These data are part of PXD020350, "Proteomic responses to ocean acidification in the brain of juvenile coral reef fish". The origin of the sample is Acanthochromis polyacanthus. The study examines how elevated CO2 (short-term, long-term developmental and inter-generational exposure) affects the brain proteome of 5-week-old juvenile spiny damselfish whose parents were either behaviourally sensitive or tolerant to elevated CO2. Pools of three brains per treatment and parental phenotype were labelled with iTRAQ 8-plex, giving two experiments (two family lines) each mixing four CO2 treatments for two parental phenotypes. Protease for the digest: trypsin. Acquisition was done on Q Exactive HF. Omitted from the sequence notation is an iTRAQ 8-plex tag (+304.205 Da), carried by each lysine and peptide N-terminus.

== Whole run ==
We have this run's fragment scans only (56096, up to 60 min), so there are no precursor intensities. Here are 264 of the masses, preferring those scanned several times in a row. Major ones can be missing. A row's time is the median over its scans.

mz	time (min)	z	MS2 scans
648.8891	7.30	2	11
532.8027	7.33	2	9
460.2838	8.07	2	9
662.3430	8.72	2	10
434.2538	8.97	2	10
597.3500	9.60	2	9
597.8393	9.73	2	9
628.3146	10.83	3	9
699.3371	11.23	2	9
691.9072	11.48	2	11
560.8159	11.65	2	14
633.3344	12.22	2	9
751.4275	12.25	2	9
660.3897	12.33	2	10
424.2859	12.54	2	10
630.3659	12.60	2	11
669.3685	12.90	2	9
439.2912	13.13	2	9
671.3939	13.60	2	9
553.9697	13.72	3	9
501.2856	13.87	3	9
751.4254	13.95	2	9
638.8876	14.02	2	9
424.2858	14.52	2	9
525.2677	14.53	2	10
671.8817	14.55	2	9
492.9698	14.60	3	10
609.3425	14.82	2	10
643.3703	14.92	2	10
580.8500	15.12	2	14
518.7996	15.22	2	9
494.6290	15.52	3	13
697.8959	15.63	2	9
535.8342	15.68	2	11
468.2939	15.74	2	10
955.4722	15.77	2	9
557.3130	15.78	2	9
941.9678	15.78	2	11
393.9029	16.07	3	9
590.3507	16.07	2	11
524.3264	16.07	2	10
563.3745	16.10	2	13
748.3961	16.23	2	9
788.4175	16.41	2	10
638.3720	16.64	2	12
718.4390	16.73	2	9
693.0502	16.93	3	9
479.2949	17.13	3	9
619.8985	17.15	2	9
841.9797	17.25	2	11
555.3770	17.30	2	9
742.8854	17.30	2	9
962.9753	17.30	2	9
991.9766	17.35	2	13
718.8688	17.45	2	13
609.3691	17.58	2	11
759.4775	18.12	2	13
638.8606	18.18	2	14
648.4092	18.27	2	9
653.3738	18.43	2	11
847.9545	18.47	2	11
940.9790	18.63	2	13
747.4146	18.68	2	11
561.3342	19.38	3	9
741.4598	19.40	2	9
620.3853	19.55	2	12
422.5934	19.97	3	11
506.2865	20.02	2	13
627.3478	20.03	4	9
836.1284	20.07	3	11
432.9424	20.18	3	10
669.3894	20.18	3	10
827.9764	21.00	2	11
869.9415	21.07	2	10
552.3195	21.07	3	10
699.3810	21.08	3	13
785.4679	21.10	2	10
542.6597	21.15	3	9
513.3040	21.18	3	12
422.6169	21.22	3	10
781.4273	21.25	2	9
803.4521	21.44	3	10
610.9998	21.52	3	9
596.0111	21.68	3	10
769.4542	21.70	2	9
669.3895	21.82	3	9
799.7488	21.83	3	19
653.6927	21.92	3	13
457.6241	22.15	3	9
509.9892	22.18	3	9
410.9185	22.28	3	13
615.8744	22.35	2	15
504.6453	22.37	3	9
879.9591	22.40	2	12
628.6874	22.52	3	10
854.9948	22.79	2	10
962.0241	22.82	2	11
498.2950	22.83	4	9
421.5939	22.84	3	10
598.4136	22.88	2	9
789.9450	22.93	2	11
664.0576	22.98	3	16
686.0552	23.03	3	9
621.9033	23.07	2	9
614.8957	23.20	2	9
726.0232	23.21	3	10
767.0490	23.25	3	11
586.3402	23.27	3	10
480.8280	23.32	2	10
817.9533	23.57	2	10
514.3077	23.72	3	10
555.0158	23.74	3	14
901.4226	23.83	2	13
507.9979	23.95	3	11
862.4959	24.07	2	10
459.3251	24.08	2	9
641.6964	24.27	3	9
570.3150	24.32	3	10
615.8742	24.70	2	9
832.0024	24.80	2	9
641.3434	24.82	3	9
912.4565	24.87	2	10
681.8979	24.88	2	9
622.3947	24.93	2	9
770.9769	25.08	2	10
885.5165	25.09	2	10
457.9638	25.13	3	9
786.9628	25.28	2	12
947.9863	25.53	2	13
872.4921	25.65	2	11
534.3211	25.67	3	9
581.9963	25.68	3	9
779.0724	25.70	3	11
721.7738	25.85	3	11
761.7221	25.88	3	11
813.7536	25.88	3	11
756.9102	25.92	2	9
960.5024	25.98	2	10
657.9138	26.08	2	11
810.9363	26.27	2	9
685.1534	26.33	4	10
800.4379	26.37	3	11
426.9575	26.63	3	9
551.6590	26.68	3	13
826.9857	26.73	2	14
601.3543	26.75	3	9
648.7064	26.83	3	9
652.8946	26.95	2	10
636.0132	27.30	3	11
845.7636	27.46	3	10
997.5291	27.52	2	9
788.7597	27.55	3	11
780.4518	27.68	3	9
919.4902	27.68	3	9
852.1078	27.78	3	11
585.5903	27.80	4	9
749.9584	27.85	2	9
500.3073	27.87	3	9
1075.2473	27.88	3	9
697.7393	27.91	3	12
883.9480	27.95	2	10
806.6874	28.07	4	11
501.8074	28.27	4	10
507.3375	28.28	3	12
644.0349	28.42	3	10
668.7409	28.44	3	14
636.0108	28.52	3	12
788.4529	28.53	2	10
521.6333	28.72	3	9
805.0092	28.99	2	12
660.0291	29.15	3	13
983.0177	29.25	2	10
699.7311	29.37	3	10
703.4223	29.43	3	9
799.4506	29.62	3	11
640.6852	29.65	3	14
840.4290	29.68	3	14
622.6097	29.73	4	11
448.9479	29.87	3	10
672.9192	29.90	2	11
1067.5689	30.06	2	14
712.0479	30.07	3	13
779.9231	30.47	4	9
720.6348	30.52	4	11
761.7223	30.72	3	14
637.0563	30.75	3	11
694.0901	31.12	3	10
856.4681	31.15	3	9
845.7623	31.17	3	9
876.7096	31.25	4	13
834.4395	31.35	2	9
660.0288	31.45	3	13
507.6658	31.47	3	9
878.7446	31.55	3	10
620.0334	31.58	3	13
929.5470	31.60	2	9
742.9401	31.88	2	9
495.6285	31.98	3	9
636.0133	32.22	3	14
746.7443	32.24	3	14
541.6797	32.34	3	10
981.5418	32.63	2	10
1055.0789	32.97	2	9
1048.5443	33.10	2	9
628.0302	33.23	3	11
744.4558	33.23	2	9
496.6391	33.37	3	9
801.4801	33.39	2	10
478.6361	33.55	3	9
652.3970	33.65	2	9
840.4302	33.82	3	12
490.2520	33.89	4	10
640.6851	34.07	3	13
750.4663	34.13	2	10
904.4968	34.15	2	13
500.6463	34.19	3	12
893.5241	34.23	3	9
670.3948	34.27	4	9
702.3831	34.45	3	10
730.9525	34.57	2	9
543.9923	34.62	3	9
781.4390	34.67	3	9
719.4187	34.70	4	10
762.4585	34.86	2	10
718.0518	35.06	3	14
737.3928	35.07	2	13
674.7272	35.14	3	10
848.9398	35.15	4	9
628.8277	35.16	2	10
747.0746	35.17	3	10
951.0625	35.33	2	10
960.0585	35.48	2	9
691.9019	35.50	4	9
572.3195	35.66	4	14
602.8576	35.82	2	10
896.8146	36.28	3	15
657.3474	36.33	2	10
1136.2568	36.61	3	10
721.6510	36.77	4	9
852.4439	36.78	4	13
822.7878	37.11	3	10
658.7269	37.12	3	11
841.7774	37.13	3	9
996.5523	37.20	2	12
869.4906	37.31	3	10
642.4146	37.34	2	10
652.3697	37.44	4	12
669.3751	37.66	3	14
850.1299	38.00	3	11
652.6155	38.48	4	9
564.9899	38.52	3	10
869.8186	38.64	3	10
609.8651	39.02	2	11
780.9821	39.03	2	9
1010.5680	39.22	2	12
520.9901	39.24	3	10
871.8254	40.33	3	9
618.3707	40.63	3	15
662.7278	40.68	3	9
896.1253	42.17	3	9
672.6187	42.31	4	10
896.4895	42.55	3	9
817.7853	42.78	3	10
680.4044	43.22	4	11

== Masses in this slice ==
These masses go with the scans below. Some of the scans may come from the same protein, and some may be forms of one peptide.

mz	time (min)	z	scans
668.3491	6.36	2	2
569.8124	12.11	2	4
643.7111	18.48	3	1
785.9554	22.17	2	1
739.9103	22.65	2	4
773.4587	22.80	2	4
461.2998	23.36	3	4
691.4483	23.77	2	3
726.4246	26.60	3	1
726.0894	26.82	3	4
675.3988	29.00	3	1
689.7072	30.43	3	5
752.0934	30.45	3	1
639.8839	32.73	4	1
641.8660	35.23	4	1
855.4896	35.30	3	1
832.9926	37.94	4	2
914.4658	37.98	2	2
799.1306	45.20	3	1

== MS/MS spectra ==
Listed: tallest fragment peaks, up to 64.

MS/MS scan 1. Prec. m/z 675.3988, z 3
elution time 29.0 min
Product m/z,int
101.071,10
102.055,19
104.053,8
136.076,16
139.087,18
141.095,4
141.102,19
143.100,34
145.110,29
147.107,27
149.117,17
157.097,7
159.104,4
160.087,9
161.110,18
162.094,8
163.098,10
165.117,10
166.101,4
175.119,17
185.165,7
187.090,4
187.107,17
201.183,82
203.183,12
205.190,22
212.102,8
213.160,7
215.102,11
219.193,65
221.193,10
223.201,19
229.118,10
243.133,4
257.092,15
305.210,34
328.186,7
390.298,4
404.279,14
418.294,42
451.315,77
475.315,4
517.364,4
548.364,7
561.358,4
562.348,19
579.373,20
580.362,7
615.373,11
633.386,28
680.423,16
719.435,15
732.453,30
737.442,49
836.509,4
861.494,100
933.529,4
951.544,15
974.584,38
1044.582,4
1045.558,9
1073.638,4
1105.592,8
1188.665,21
Top hit: LGGTVELVDVGTQK, probability 99%
Peak labels: 451.315 y1, 579.373 y2, 680.423 y3, 737.442 y4, 836.509 y5, 951.544 y6, 418.294 b1, 475.315 b2, 633.386 b4, 732.453 b5, 861.494 b6, 974.584 b7, 1073.638 b8, 1188.665 b9, 562.348 y2-NH3, 719.435 y4-H2O, 933.529 y6-H2O, 615.373 b4-H2O, 390.298 a1, 157.097 int VG, 185.165 int LV-CO, 187.107 int VD-CO, 213.160 int LV, 215.102 int VD, 229.118 int VE, 243.133 int EL, 328.186 int LVD, 101.071 Imm-Q, 102.055 Imm-E, 305.210 cleaved tag

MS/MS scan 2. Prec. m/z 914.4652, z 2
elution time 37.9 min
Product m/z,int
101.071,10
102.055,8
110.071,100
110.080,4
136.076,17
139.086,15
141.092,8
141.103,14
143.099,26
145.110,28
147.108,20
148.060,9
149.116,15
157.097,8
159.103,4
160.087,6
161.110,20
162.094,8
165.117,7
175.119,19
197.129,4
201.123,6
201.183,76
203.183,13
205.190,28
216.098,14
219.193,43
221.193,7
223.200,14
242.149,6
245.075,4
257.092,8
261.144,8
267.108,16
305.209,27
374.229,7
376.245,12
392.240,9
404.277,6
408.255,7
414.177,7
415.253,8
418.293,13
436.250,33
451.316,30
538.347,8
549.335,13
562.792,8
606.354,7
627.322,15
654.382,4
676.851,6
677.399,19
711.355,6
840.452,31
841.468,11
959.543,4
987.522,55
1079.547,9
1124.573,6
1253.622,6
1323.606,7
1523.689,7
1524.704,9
Top hit: MLGAYFHEVSQLE, probability 99%
Peak labels: 148.060 y1, 261.144 y2, 436.250 b1, 549.335 b2, 606.354 b3, 677.399 b4, 840.452 b5, 987.522 b6, 1124.573 b7, 562.792 b7²⁺, 1253.622 b8, 627.322 b8²⁺, 676.851 b9²⁺, 711.355 b10-H2O²⁺, 408.255 a1, 242.149 int LGA, 414.177 int FHE, 101.071 Imm-Q, 102.055 Imm-E, 110.071 Imm-H, 136.076 Imm-Y, 305.209 cleaved tag

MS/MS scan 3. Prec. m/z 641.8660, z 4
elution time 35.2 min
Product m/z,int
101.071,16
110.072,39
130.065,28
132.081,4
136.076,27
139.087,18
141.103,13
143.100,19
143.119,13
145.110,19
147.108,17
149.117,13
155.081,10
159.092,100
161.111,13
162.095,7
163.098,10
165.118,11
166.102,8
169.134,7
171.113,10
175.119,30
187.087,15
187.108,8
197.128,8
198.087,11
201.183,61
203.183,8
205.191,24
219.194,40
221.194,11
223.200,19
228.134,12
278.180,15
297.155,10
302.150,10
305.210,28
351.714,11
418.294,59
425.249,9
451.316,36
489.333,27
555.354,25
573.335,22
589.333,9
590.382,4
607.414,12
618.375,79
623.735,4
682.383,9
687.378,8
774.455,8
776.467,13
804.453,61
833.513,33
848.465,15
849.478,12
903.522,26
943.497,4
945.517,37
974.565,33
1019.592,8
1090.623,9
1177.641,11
Top hit: LAEWVAVQSVSAWPEKR, probability 99%
Peak labels: 175.119 y1, 607.414 y2, 833.513 y4, 1019.592 y5, 1090.623 y6, 589.333 y7²⁺, 682.383 y9²⁺, 418.294 b1, 489.333 b2, 618.375 b3, 804.453 b4, 903.522 b5, 974.565 b6, 590.382 a3, 101.071 Imm-Q, 159.092 Imm-W, 305.210 cleaved tag

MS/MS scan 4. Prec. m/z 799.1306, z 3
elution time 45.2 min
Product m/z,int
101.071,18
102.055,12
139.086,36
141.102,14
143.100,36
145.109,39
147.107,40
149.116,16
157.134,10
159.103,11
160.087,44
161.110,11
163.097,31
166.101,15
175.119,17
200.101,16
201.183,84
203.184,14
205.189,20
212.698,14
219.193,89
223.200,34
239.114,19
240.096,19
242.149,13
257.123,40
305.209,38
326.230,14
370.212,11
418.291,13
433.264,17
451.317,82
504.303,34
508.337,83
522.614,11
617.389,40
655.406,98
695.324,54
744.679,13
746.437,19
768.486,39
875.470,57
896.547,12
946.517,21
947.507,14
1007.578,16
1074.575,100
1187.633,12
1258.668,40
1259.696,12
Top hit: QALEEAQIAIQQLFGK, probability 99%
Peak labels: 451.317 y1, 508.337 y2, 655.406 y3, 768.486 y4, 896.547 y5, 433.264 b1, 504.303 b2, 617.389 b3, 746.437 b4, 875.470 b5, 946.517 b6, 1074.575 b7, 1007.578 y6-NH3, 101.071 Imm-Q, 102.055 Imm-E, 305.209 cleaved tag

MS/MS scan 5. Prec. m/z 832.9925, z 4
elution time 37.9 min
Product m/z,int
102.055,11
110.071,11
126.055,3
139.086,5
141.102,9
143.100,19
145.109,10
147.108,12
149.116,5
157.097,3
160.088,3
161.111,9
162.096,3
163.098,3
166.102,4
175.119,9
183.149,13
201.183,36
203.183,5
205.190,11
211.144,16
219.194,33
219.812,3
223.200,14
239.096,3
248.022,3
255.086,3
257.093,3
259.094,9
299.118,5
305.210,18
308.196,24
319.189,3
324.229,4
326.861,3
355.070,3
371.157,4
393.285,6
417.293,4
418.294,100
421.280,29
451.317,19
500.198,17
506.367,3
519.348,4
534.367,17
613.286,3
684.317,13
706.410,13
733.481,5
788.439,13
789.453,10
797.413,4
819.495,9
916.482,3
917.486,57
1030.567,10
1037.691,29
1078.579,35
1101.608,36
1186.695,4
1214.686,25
Top hit: LPSGEEIALPPIILGDLGSDPGKK, probability 90%
Peak labels: 451.317 y1, 1037.691 y4, 519.348 y4²⁺, 418.294 b1, 788.439 b5, 917.486 b6, 1030.567 b7, 1101.608 b8, 1214.686 b9, 1186.695 a9, 308.196 int LPP, 324.229 int PII, 371.157 int PSGE, 421.280 int LPPI, 500.198 int PSGEE, 534.367 int PPIIL, 102.055 Imm-E, 305.210 cleaved tag

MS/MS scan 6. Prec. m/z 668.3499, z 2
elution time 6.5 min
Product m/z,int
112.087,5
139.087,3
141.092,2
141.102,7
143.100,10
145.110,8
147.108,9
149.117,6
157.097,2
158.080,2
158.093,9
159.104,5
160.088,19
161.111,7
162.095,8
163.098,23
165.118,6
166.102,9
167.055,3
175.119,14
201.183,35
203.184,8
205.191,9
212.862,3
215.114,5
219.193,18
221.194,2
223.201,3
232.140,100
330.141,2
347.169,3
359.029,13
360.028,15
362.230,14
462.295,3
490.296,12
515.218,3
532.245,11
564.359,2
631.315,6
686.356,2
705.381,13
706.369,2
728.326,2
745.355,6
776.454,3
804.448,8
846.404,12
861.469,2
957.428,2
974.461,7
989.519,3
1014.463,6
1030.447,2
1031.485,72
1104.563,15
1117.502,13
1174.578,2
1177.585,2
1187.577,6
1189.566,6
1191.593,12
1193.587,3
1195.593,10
Top hit: GQTNVGQDGR, probability 99%
Peak labels: 175.119 y1, 232.140 y2, 347.169 y3, 532.245 y5, 631.315 y6, 745.355 y7, 846.404 y8, 974.461 y9, 362.230 b1, 490.296 b2, 705.381 b4, 804.448 b5, 861.469 b6, 989.519 b7, 1104.563 b8, 158.093 y1-NH3, 215.114 y2-NH3, 330.141 y3-NH3, 515.218 y5-NH3, 728.326 y7-NH3, 957.428 y9-NH3, 462.295 a2, 776.454 a5, 112.087 Imm-R-NH3

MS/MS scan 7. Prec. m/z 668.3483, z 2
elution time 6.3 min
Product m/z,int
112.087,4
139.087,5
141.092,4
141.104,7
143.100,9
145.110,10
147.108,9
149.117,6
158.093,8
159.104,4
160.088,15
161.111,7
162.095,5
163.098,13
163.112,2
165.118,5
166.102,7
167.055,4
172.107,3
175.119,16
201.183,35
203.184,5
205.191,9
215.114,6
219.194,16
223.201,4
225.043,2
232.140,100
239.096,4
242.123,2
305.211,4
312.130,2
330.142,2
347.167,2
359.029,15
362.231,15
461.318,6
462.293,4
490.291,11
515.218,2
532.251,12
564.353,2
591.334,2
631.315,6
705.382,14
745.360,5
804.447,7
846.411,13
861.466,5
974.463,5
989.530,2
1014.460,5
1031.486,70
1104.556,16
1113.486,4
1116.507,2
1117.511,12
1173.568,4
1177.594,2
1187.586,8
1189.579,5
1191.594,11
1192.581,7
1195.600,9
Same precursor as scan 6 and at about the same time. The peaks in common include that scan's y1, y2, y3, y5, y6, y7, y8 and y9.
Top hit: GQTNVGQDGR, probability 99%
Peak labels: 175.119 y1, 232.140 y2, 347.167 y3, 532.251 y5, 631.315 y6, 745.360 y7, 846.411 y8, 974.463 y9, 362.231 b1, 490.291 b2, 591.334 b3, 705.382 b4, 804.447 b5, 861.466 b6, 989.530 b7, 1104.556 b8, 158.093 y1-NH3, 215.114 y2-NH3, 330.142 y3-NH3, 515.218 y5-NH3, 462.293 a2, 112.087 Imm-R-NH3, 305.211 cleaved tag

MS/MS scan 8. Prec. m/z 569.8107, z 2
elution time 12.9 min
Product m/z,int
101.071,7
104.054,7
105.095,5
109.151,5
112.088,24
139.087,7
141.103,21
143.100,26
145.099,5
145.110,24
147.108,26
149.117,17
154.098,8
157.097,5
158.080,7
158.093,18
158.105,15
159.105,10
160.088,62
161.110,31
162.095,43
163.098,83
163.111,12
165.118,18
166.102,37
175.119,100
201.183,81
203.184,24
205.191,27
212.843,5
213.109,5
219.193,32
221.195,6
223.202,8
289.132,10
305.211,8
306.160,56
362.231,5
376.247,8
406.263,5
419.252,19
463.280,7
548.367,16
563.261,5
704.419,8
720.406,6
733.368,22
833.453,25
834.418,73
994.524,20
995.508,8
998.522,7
Top hit: TGIQEMR, probability 99%
Peak labels: 175.119 y1, 306.160 y2, 563.261 y4, 733.368 y6, 406.263 b1, 463.280 b2, 704.419 b4, 158.093 y1-NH3, 289.132 y2-NH3, 548.367 a3, 101.071 Imm-Q, 104.054 Imm-M, 112.088 Imm-R-NH3, 305.211 cleaved tag

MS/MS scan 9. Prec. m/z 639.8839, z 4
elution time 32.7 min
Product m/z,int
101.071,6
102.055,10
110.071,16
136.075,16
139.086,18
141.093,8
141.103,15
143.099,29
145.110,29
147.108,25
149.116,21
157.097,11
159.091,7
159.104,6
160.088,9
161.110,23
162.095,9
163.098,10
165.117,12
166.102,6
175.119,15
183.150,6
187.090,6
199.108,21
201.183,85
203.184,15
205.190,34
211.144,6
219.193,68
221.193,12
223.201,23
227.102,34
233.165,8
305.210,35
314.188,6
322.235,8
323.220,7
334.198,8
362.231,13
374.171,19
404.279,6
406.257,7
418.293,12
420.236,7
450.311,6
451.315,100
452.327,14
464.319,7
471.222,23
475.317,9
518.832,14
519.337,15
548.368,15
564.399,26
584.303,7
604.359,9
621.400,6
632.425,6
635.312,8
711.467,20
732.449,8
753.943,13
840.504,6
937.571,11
Top hit: GIEKPPFELPEFIK, probability 99%
Peak labels: 451.315 y1, 564.399 y2, 711.467 y3, 840.504 y4, 937.571 y5, 362.231 b1, 475.317 b2, 604.359 b3, 518.832 b4²⁺, 753.943 b8²⁺, 374.171 int PFE, 471.222 int PPFE, 584.303 int PPFEL, 102.055 Imm-E, 305.210 cleaved tag, 519.337 b4²⁺ M+1

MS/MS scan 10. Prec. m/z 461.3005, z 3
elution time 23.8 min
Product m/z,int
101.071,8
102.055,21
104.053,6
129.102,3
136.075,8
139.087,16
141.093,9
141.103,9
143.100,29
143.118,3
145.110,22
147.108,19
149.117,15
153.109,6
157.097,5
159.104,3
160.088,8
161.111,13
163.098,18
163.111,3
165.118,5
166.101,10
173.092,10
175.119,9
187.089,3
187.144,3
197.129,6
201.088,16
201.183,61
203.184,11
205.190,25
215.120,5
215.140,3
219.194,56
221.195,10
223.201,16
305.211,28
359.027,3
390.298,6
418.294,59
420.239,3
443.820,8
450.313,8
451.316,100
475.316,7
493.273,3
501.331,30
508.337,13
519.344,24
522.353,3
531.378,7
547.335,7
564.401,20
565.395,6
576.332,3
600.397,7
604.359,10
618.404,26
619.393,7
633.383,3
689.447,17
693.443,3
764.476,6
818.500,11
Top hit: LTVAELK, probability 99%
Peak labels: 451.316 y1, 564.401 y2, 693.443 y3, 764.476 y4, 418.294 b1, 519.344 b2, 618.404 b3, 689.447 b4, 501.331 b2-H2O, 600.397 b3-H2O, 390.298 a1, 102.055 Imm-E, 305.211 cleaved tag

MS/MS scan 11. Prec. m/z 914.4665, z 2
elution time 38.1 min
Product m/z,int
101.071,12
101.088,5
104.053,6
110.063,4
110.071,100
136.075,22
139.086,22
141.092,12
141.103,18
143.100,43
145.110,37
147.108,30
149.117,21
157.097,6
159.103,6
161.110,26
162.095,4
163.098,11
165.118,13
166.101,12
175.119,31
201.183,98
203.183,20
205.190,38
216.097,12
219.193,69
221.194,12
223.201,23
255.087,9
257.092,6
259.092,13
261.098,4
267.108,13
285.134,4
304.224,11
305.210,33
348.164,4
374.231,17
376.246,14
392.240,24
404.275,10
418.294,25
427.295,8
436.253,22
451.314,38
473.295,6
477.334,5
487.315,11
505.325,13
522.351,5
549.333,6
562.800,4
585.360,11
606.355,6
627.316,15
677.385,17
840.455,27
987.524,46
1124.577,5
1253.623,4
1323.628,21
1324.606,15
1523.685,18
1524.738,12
Same precursor as scan 2 and at about the same time. Shared peaks include scan 2's b3, b4, b5, b6, b7, b7²⁺, b8 and b8²⁺.
Top hit: MLGAYFHEVSQLE, probability 99%
Peak labels: 436.253 b1, 549.333 b2, 606.355 b3, 677.385 b4, 840.455 b5, 987.524 b6, 1124.577 b7, 562.800 b7²⁺, 1253.623 b8, 627.316 b8²⁺, 101.071 Imm-Q, 104.053 Imm-M, 110.071 Imm-H, 136.075 Imm-Y, 305.210 cleaved tag

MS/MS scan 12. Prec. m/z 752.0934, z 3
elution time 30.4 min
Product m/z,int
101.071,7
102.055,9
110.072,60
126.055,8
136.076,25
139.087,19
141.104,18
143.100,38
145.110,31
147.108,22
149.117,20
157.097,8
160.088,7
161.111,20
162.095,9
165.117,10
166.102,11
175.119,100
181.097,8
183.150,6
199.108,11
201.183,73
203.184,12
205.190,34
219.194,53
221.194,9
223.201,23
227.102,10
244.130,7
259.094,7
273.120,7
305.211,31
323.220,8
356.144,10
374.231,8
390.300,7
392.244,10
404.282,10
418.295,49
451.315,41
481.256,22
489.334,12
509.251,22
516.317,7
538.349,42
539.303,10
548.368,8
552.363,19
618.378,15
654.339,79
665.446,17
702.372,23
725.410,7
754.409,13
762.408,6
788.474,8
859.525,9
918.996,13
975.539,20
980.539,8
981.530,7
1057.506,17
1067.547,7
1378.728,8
Top hit: LAELGAPTLGPREELIDR, probability 90%
Peak labels: 175.119 y1, 516.317 y4, 762.408 y14²⁺, 918.996 y17²⁺, 418.295 b1, 489.334 b2, 618.378 b3, 788.474 b5, 859.525 b6, 273.120 y2-NH3, 1067.547 y9-NH3, 1378.728 y12-NH3, 390.300 a1, 102.055 Imm-E, 305.211 cleaved tag

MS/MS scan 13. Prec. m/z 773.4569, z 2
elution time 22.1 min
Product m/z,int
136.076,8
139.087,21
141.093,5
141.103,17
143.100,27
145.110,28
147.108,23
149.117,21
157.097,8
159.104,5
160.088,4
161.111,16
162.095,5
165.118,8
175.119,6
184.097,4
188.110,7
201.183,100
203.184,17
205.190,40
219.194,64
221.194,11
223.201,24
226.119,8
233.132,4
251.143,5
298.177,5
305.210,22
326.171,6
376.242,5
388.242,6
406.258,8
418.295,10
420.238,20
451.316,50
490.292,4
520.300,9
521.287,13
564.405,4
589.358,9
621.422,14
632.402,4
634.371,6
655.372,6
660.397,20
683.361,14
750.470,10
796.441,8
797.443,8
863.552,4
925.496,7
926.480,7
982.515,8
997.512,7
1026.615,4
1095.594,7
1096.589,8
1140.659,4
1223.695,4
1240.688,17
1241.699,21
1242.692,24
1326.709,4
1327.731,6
Top hit: TNYIEGIK, probability 99%
Peak labels: 451.316 y1, 564.405 y2, 621.422 y3, 750.470 y4, 863.552 y5, 1026.615 y6, 1140.659 y7, 406.258 b1, 520.300 b2, 683.361 b3, 796.441 b4, 925.496 b5, 982.515 b6, 1095.594 b7, 655.372 a3, 136.076 Imm-Y, 305.210 cleaved tag
Probable second peptide in the scan: DTLYEAVK, 2+, precursor 773.95. Ions: 521.287 b2, 634.371 b3, 926.480 b5, 997.512 b6, 1096.589 b7

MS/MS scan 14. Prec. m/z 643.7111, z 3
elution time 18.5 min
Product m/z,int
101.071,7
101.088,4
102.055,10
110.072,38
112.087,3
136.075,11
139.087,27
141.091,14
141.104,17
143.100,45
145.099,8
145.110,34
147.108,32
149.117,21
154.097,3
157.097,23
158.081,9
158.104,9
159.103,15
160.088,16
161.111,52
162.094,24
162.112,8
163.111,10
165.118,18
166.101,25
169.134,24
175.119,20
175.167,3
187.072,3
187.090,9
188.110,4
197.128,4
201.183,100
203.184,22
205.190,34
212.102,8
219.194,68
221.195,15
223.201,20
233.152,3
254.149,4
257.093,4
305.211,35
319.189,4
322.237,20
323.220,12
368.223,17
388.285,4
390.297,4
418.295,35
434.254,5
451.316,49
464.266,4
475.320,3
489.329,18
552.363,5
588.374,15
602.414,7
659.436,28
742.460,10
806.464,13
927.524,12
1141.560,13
Top hit: IALGM(+15.99)PVGPNAHK, probability 99%
Peak labels: 451.316 y1, 588.374 y2, 927.524 y6, 464.266 y6²⁺, 418.295 b1, 489.329 b2, 602.414 b3, 659.436 b4, 806.464 b5, 390.297 a1, 110.072 Imm-H, 305.211 cleaved tag

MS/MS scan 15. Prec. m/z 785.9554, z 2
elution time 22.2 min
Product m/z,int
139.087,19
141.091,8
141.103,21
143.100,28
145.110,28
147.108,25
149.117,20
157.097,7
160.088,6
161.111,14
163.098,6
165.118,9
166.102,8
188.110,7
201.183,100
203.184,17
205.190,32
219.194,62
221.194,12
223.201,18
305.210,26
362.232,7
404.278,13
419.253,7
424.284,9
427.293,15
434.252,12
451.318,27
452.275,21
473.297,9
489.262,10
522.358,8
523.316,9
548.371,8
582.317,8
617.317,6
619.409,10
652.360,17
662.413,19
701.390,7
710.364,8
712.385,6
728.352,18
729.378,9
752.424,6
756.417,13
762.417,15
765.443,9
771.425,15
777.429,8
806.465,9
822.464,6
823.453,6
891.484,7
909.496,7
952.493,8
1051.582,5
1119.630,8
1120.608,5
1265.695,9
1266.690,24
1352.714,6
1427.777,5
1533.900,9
Top hit: FAELGSPNK, probability 99%
Peak labels: 451.318 y1, 662.413 y3, 806.465 y5, 1119.630 y8, 452.275 b1, 523.316 b2, 652.360 b3, 765.443 b4, 822.464 b5, 909.496 b6, 891.484 b6-H2O, 424.284 a1, 305.210 cleaved tag

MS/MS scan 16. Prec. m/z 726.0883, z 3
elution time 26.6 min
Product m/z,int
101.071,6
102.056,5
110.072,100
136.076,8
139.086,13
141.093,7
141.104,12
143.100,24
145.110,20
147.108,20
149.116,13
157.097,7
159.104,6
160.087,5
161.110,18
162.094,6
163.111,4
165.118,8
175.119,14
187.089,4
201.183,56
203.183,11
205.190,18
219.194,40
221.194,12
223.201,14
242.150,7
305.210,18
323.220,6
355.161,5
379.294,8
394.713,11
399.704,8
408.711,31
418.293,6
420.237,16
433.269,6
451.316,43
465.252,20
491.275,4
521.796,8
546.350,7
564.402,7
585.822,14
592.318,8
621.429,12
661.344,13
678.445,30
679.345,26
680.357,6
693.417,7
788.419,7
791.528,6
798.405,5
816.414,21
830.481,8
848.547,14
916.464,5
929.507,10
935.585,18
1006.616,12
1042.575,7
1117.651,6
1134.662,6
Top hit: EGQVGGPILAQEEIK, probability 60% / QTIFFRDM(+15.99)RPLK, probability 10% / another sequence or form, probability 30%
Peak labels (best match): 451.316 y1, 564.402 y2, 1134.662 y7, 491.275 b2, 929.507 b7, 1042.575 b8, 1117.651 y7-NH3, 101.071 Imm-Q, 102.056 Imm-E, 305.210 cleaved tag

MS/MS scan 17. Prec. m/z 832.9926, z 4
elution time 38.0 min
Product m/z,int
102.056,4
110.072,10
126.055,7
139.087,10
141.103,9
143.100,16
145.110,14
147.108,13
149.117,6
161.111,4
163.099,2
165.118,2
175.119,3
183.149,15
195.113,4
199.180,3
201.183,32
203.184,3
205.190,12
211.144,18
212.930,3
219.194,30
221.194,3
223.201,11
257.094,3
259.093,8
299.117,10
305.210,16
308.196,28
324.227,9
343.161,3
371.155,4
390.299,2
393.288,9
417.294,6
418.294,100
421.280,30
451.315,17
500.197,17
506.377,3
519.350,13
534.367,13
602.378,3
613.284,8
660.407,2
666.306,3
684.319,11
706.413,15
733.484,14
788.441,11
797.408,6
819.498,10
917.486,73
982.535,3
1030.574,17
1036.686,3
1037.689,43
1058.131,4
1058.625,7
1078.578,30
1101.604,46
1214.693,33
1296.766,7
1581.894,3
The same precursor as scan 5 and at about the same time. Shared peaks include that scan's b5, b6, b7, b8, b9, y1, y4 and y4²⁺.
Top hit: LPSGEEIALPPIILGDLGSDPGKK, probability 90%
Peak labels: 451.315 y1, 1037.689 y4, 519.350 y4²⁺, 1296.766 y7, 1581.894 y10, 1058.131 y15²⁺, 418.294 b1, 602.378 b3, 788.441 b5, 917.486 b6, 1030.574 b7, 1101.604 b8, 1214.693 b9, 390.299 a1, 183.149 int LP-CO, 195.113 int PP, 211.144 int LP, 259.093 int EE, 308.196 int LPP, 324.227 int PII, 343.161 int GDLG, 371.155 int PSGE, 421.280 int LPPI, 500.197 int PSGEE, 613.284 int PSGEEI, 102.056 Imm-E, 305.210 cleaved tag, 1058.625 y15²⁺ M+1

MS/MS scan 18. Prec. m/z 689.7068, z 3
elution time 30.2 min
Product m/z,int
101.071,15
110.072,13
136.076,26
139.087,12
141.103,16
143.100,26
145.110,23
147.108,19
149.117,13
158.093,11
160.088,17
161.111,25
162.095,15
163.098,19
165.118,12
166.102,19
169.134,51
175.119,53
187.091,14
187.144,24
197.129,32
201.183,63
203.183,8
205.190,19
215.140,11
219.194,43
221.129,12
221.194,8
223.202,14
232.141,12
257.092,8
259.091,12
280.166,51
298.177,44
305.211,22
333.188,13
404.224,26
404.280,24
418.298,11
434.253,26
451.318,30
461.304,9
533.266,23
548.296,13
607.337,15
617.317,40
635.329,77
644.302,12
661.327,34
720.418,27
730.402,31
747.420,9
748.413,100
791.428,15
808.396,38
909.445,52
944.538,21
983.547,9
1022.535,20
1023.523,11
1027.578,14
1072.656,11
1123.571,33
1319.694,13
Top hit: EGGSIPVTLTFQEATGR, probability 99%
Peak labels: 175.119 y1, 232.141 y2, 333.188 y3, 404.224 y4, 533.266 y5, 661.327 y6, 808.396 y7, 909.445 y8, 1022.535 y9, 1123.571 y10, 1319.694 y12, 434.253 b1, 548.296 b3, 635.329 b4, 748.413 b5, 944.538 b7, 158.093 y1-NH3, 644.302 y6-NH3, 617.317 b4-H2O, 730.402 b5-H2O, 1027.578 b8-H2O, 607.337 a4, 720.418 a5, 169.134 int PV-CO, 187.144 int TL-CO, 197.129 int PV, 215.140 int TL, 280.166 int SIP-H2O, 298.177 int SIP, 101.071 Imm-Q, 305.211 cleaved tag

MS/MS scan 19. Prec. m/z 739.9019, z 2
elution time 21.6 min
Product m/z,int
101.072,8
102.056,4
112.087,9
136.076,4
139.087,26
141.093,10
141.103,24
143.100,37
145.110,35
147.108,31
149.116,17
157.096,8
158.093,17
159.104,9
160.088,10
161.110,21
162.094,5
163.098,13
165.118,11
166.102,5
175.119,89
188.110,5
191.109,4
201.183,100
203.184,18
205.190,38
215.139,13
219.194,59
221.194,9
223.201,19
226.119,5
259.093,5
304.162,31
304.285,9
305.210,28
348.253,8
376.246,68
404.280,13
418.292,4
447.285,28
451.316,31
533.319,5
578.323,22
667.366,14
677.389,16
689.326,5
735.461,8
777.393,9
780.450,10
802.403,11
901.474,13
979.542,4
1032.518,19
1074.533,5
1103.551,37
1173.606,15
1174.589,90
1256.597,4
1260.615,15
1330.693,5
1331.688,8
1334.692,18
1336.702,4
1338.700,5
Top hit: AAMVLQQEER, probability 99%
Peak labels: 175.119 y1, 304.162 y2, 689.326 y5, 802.403 y6, 901.474 y7, 1032.518 y8, 1103.551 y9, 376.246 b1, 447.285 b2, 578.323 b3, 677.389 b4, 158.093 y1-NH3, 348.253 a1, 101.072 Imm-Q, 102.056 Imm-E, 112.087 Imm-R-NH3, 305.210 cleaved tag

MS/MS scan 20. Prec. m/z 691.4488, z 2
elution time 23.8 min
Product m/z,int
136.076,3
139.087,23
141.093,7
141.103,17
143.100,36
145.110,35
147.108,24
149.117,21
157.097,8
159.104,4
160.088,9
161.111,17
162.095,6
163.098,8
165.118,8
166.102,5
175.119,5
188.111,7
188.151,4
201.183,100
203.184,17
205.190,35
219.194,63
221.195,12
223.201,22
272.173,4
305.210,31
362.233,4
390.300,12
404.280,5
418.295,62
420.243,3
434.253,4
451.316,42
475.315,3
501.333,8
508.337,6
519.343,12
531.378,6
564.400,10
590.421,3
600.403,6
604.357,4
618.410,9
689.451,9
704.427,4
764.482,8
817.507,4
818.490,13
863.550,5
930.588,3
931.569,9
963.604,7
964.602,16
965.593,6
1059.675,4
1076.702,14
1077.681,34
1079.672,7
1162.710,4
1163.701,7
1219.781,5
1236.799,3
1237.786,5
Same neutral mass as scan 10, in a different charge state and at about the same time. Shared peaks include scan 10's b1, b2, b3, b4, y1, y2 and y4.
Top hit: LTVAELK, probability 99%
Peak labels: 451.316 y1, 564.400 y2, 764.482 y4, 863.550 y5, 964.602 y6, 418.295 b1, 519.343 b2, 618.410 b3, 689.451 b4, 818.490 b5, 931.569 b6, 501.333 b2-H2O, 600.403 b3-H2O, 390.300 a1, 590.421 a3, 305.210 cleaved tag

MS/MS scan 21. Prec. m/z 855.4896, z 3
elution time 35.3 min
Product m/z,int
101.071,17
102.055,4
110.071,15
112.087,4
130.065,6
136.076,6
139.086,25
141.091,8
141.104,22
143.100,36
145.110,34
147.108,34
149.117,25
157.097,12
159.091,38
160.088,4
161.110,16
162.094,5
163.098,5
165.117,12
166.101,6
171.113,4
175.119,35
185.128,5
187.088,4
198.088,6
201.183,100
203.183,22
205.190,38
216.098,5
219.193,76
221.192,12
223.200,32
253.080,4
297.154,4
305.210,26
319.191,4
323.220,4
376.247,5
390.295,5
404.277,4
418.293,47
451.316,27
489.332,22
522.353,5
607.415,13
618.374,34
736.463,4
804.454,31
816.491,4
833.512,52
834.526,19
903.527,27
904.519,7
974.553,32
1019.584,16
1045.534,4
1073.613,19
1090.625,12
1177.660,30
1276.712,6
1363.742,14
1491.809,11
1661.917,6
The same neutral mass as scan 3, at another charge and at about the same time. The peaks in common include scan 3's b4, b5, b6, y1, y2, y4, y5 and y6.
Top hit: LAEWVAVQSVSAWPEKR, probability 99%
Peak labels: 175.119 y1, 607.415 y2, 736.463 y3, 833.512 y4, 1019.584 y5, 1090.625 y6, 1177.660 y7, 1276.712 y8, 1363.742 y9, 1491.809 y10, 1661.917 y12, 418.293 b1, 489.332 b2, 618.374 b3, 804.454 b4, 903.527 b5, 974.553 b6, 1073.613 b7, 816.491 y4-NH3, 390.295 a1, 101.071 Imm-Q, 102.055 Imm-E, 112.087 Imm-R-NH3, 159.091 Imm-W, 305.210 cleaved tag

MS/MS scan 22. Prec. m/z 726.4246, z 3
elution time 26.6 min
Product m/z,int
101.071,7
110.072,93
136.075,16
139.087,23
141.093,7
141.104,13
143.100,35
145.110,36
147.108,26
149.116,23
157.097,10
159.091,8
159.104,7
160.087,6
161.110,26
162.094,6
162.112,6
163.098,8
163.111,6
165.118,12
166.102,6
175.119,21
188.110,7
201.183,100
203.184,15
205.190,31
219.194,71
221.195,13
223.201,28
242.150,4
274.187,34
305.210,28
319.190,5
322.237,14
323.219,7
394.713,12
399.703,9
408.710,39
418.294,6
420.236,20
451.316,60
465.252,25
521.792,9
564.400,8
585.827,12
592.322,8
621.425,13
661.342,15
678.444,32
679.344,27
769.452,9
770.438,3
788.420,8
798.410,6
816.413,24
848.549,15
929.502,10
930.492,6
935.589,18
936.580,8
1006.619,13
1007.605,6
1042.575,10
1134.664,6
Top hit: EGQVGGPILAQEEIK selected as M+1, probability 45% / another sequence or form, probability 55%
Peak labels: 451.316 y1, 564.400 y2, 1134.664 y7, 929.502 b7, 1042.575 b8, 274.187 y2-NH3²⁺, 101.071 Imm-Q, 305.210 cleaved tag

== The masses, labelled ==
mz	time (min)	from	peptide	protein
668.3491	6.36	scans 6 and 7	GQTNVGQDGR	Vacuolar protein sorting-associated protein 53 homolog (A0A3Q1F8U7)
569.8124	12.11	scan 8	TGIQEMR	Splicing factor 3b, subunit 2 (A0A3Q1GWK7)
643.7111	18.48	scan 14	IALGM(+15.99)PVGPNAHK	Splicing factor 3b, subunit 2 (A0A3Q1GWK7)
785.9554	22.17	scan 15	FAELGSPNK	Cytosolic non-specific dipeptidase (A0A3Q1FCL3)
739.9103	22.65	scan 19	AAMVLQQEER	Splicing factor 3b, subunit 2 (A0A3Q1GWK7)
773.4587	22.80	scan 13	TNYIEGIK	Cytosolic non-specific dipeptidase (A0A3Q1FCL3)
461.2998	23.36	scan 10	LTVAELK	Splicing factor 3b, subunit 2 (A0A3Q1GWK7)
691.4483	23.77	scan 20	LTVAELK	Splicing factor 3b, subunit 2 (A0A3Q1GWK7)
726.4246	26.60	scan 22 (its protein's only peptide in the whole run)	EGQVGGPILAQEEIK selected as M+1 (only a guess)	Epithelial cell transforming 2 (A0A3Q1GSW5), if the peptide is right (rests on one peptide)
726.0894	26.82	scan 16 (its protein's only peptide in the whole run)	EGQVGGPILAQEEIK (uncertain)	Epithelial cell transforming 2 (A0A3Q1GSW5), if the peptide is right (rests on one peptide)
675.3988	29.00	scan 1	LGGTVELVDVGTQK	Cytosolic non-specific dipeptidase (A0A3Q1FCL3)
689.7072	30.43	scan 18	EGGSIPVTLTFQEATGR	Cytosolic non-specific dipeptidase (A0A3Q1FCL3)
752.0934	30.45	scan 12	LAELGAPTLGPREELIDR	Splicing factor 3b, subunit 2 (A0A3Q1GWK7)
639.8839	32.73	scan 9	GIEKPPFELPEFIK	Splicing factor 3b, subunit 2 (A0A3Q1GWK7)
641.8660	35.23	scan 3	LAEWVAVQSVSAWPEKR	Cytosolic non-specific dipeptidase (A0A3Q1FCL3)
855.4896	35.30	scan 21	LAEWVAVQSVSAWPEKR	Cytosolic non-specific dipeptidase (A0A3Q1FCL3)
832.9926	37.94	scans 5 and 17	LPSGEEIALPPIILGDLGSDPGKK	Cytosolic non-specific dipeptidase (A0A3Q1FCL3)
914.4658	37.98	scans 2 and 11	MLGAYFHEVSQLE	Cytosolic non-specific dipeptidase (A0A3Q1FCL3)
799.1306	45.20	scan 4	QALEEAQIAIQQLFGK	Vacuolar protein sorting-associated protein 53 homolog (A0A3Q1F8U7)

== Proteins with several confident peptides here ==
- Scans 1, 2, 3, 5, 11, 13, 15, 17, 18 and 21: 7 peptides of Cytosolic non-specific dipeptidase (A0A3Q1FCL3). These scans cover residues 22-38, 55-92, 365-373, 414-430 and 454-474 of its 474 residues.
- Scans 4, 6 and 7: 2 peptides of Vacuolar protein sorting-associated protein 53 homolog (A0A3Q1F8U7). These scans cover residues 85-110 of its 831 residues.
- Scans 8, 9, 10, 12, 14, 19 and 20: 6 peptides of Splicing factor 3b, subunit 2 (A0A3Q1GWK7). These scans cover residues 58-75, 163-172, 457-463, 513-526, 528-534 and 612-624 of its 880 residues.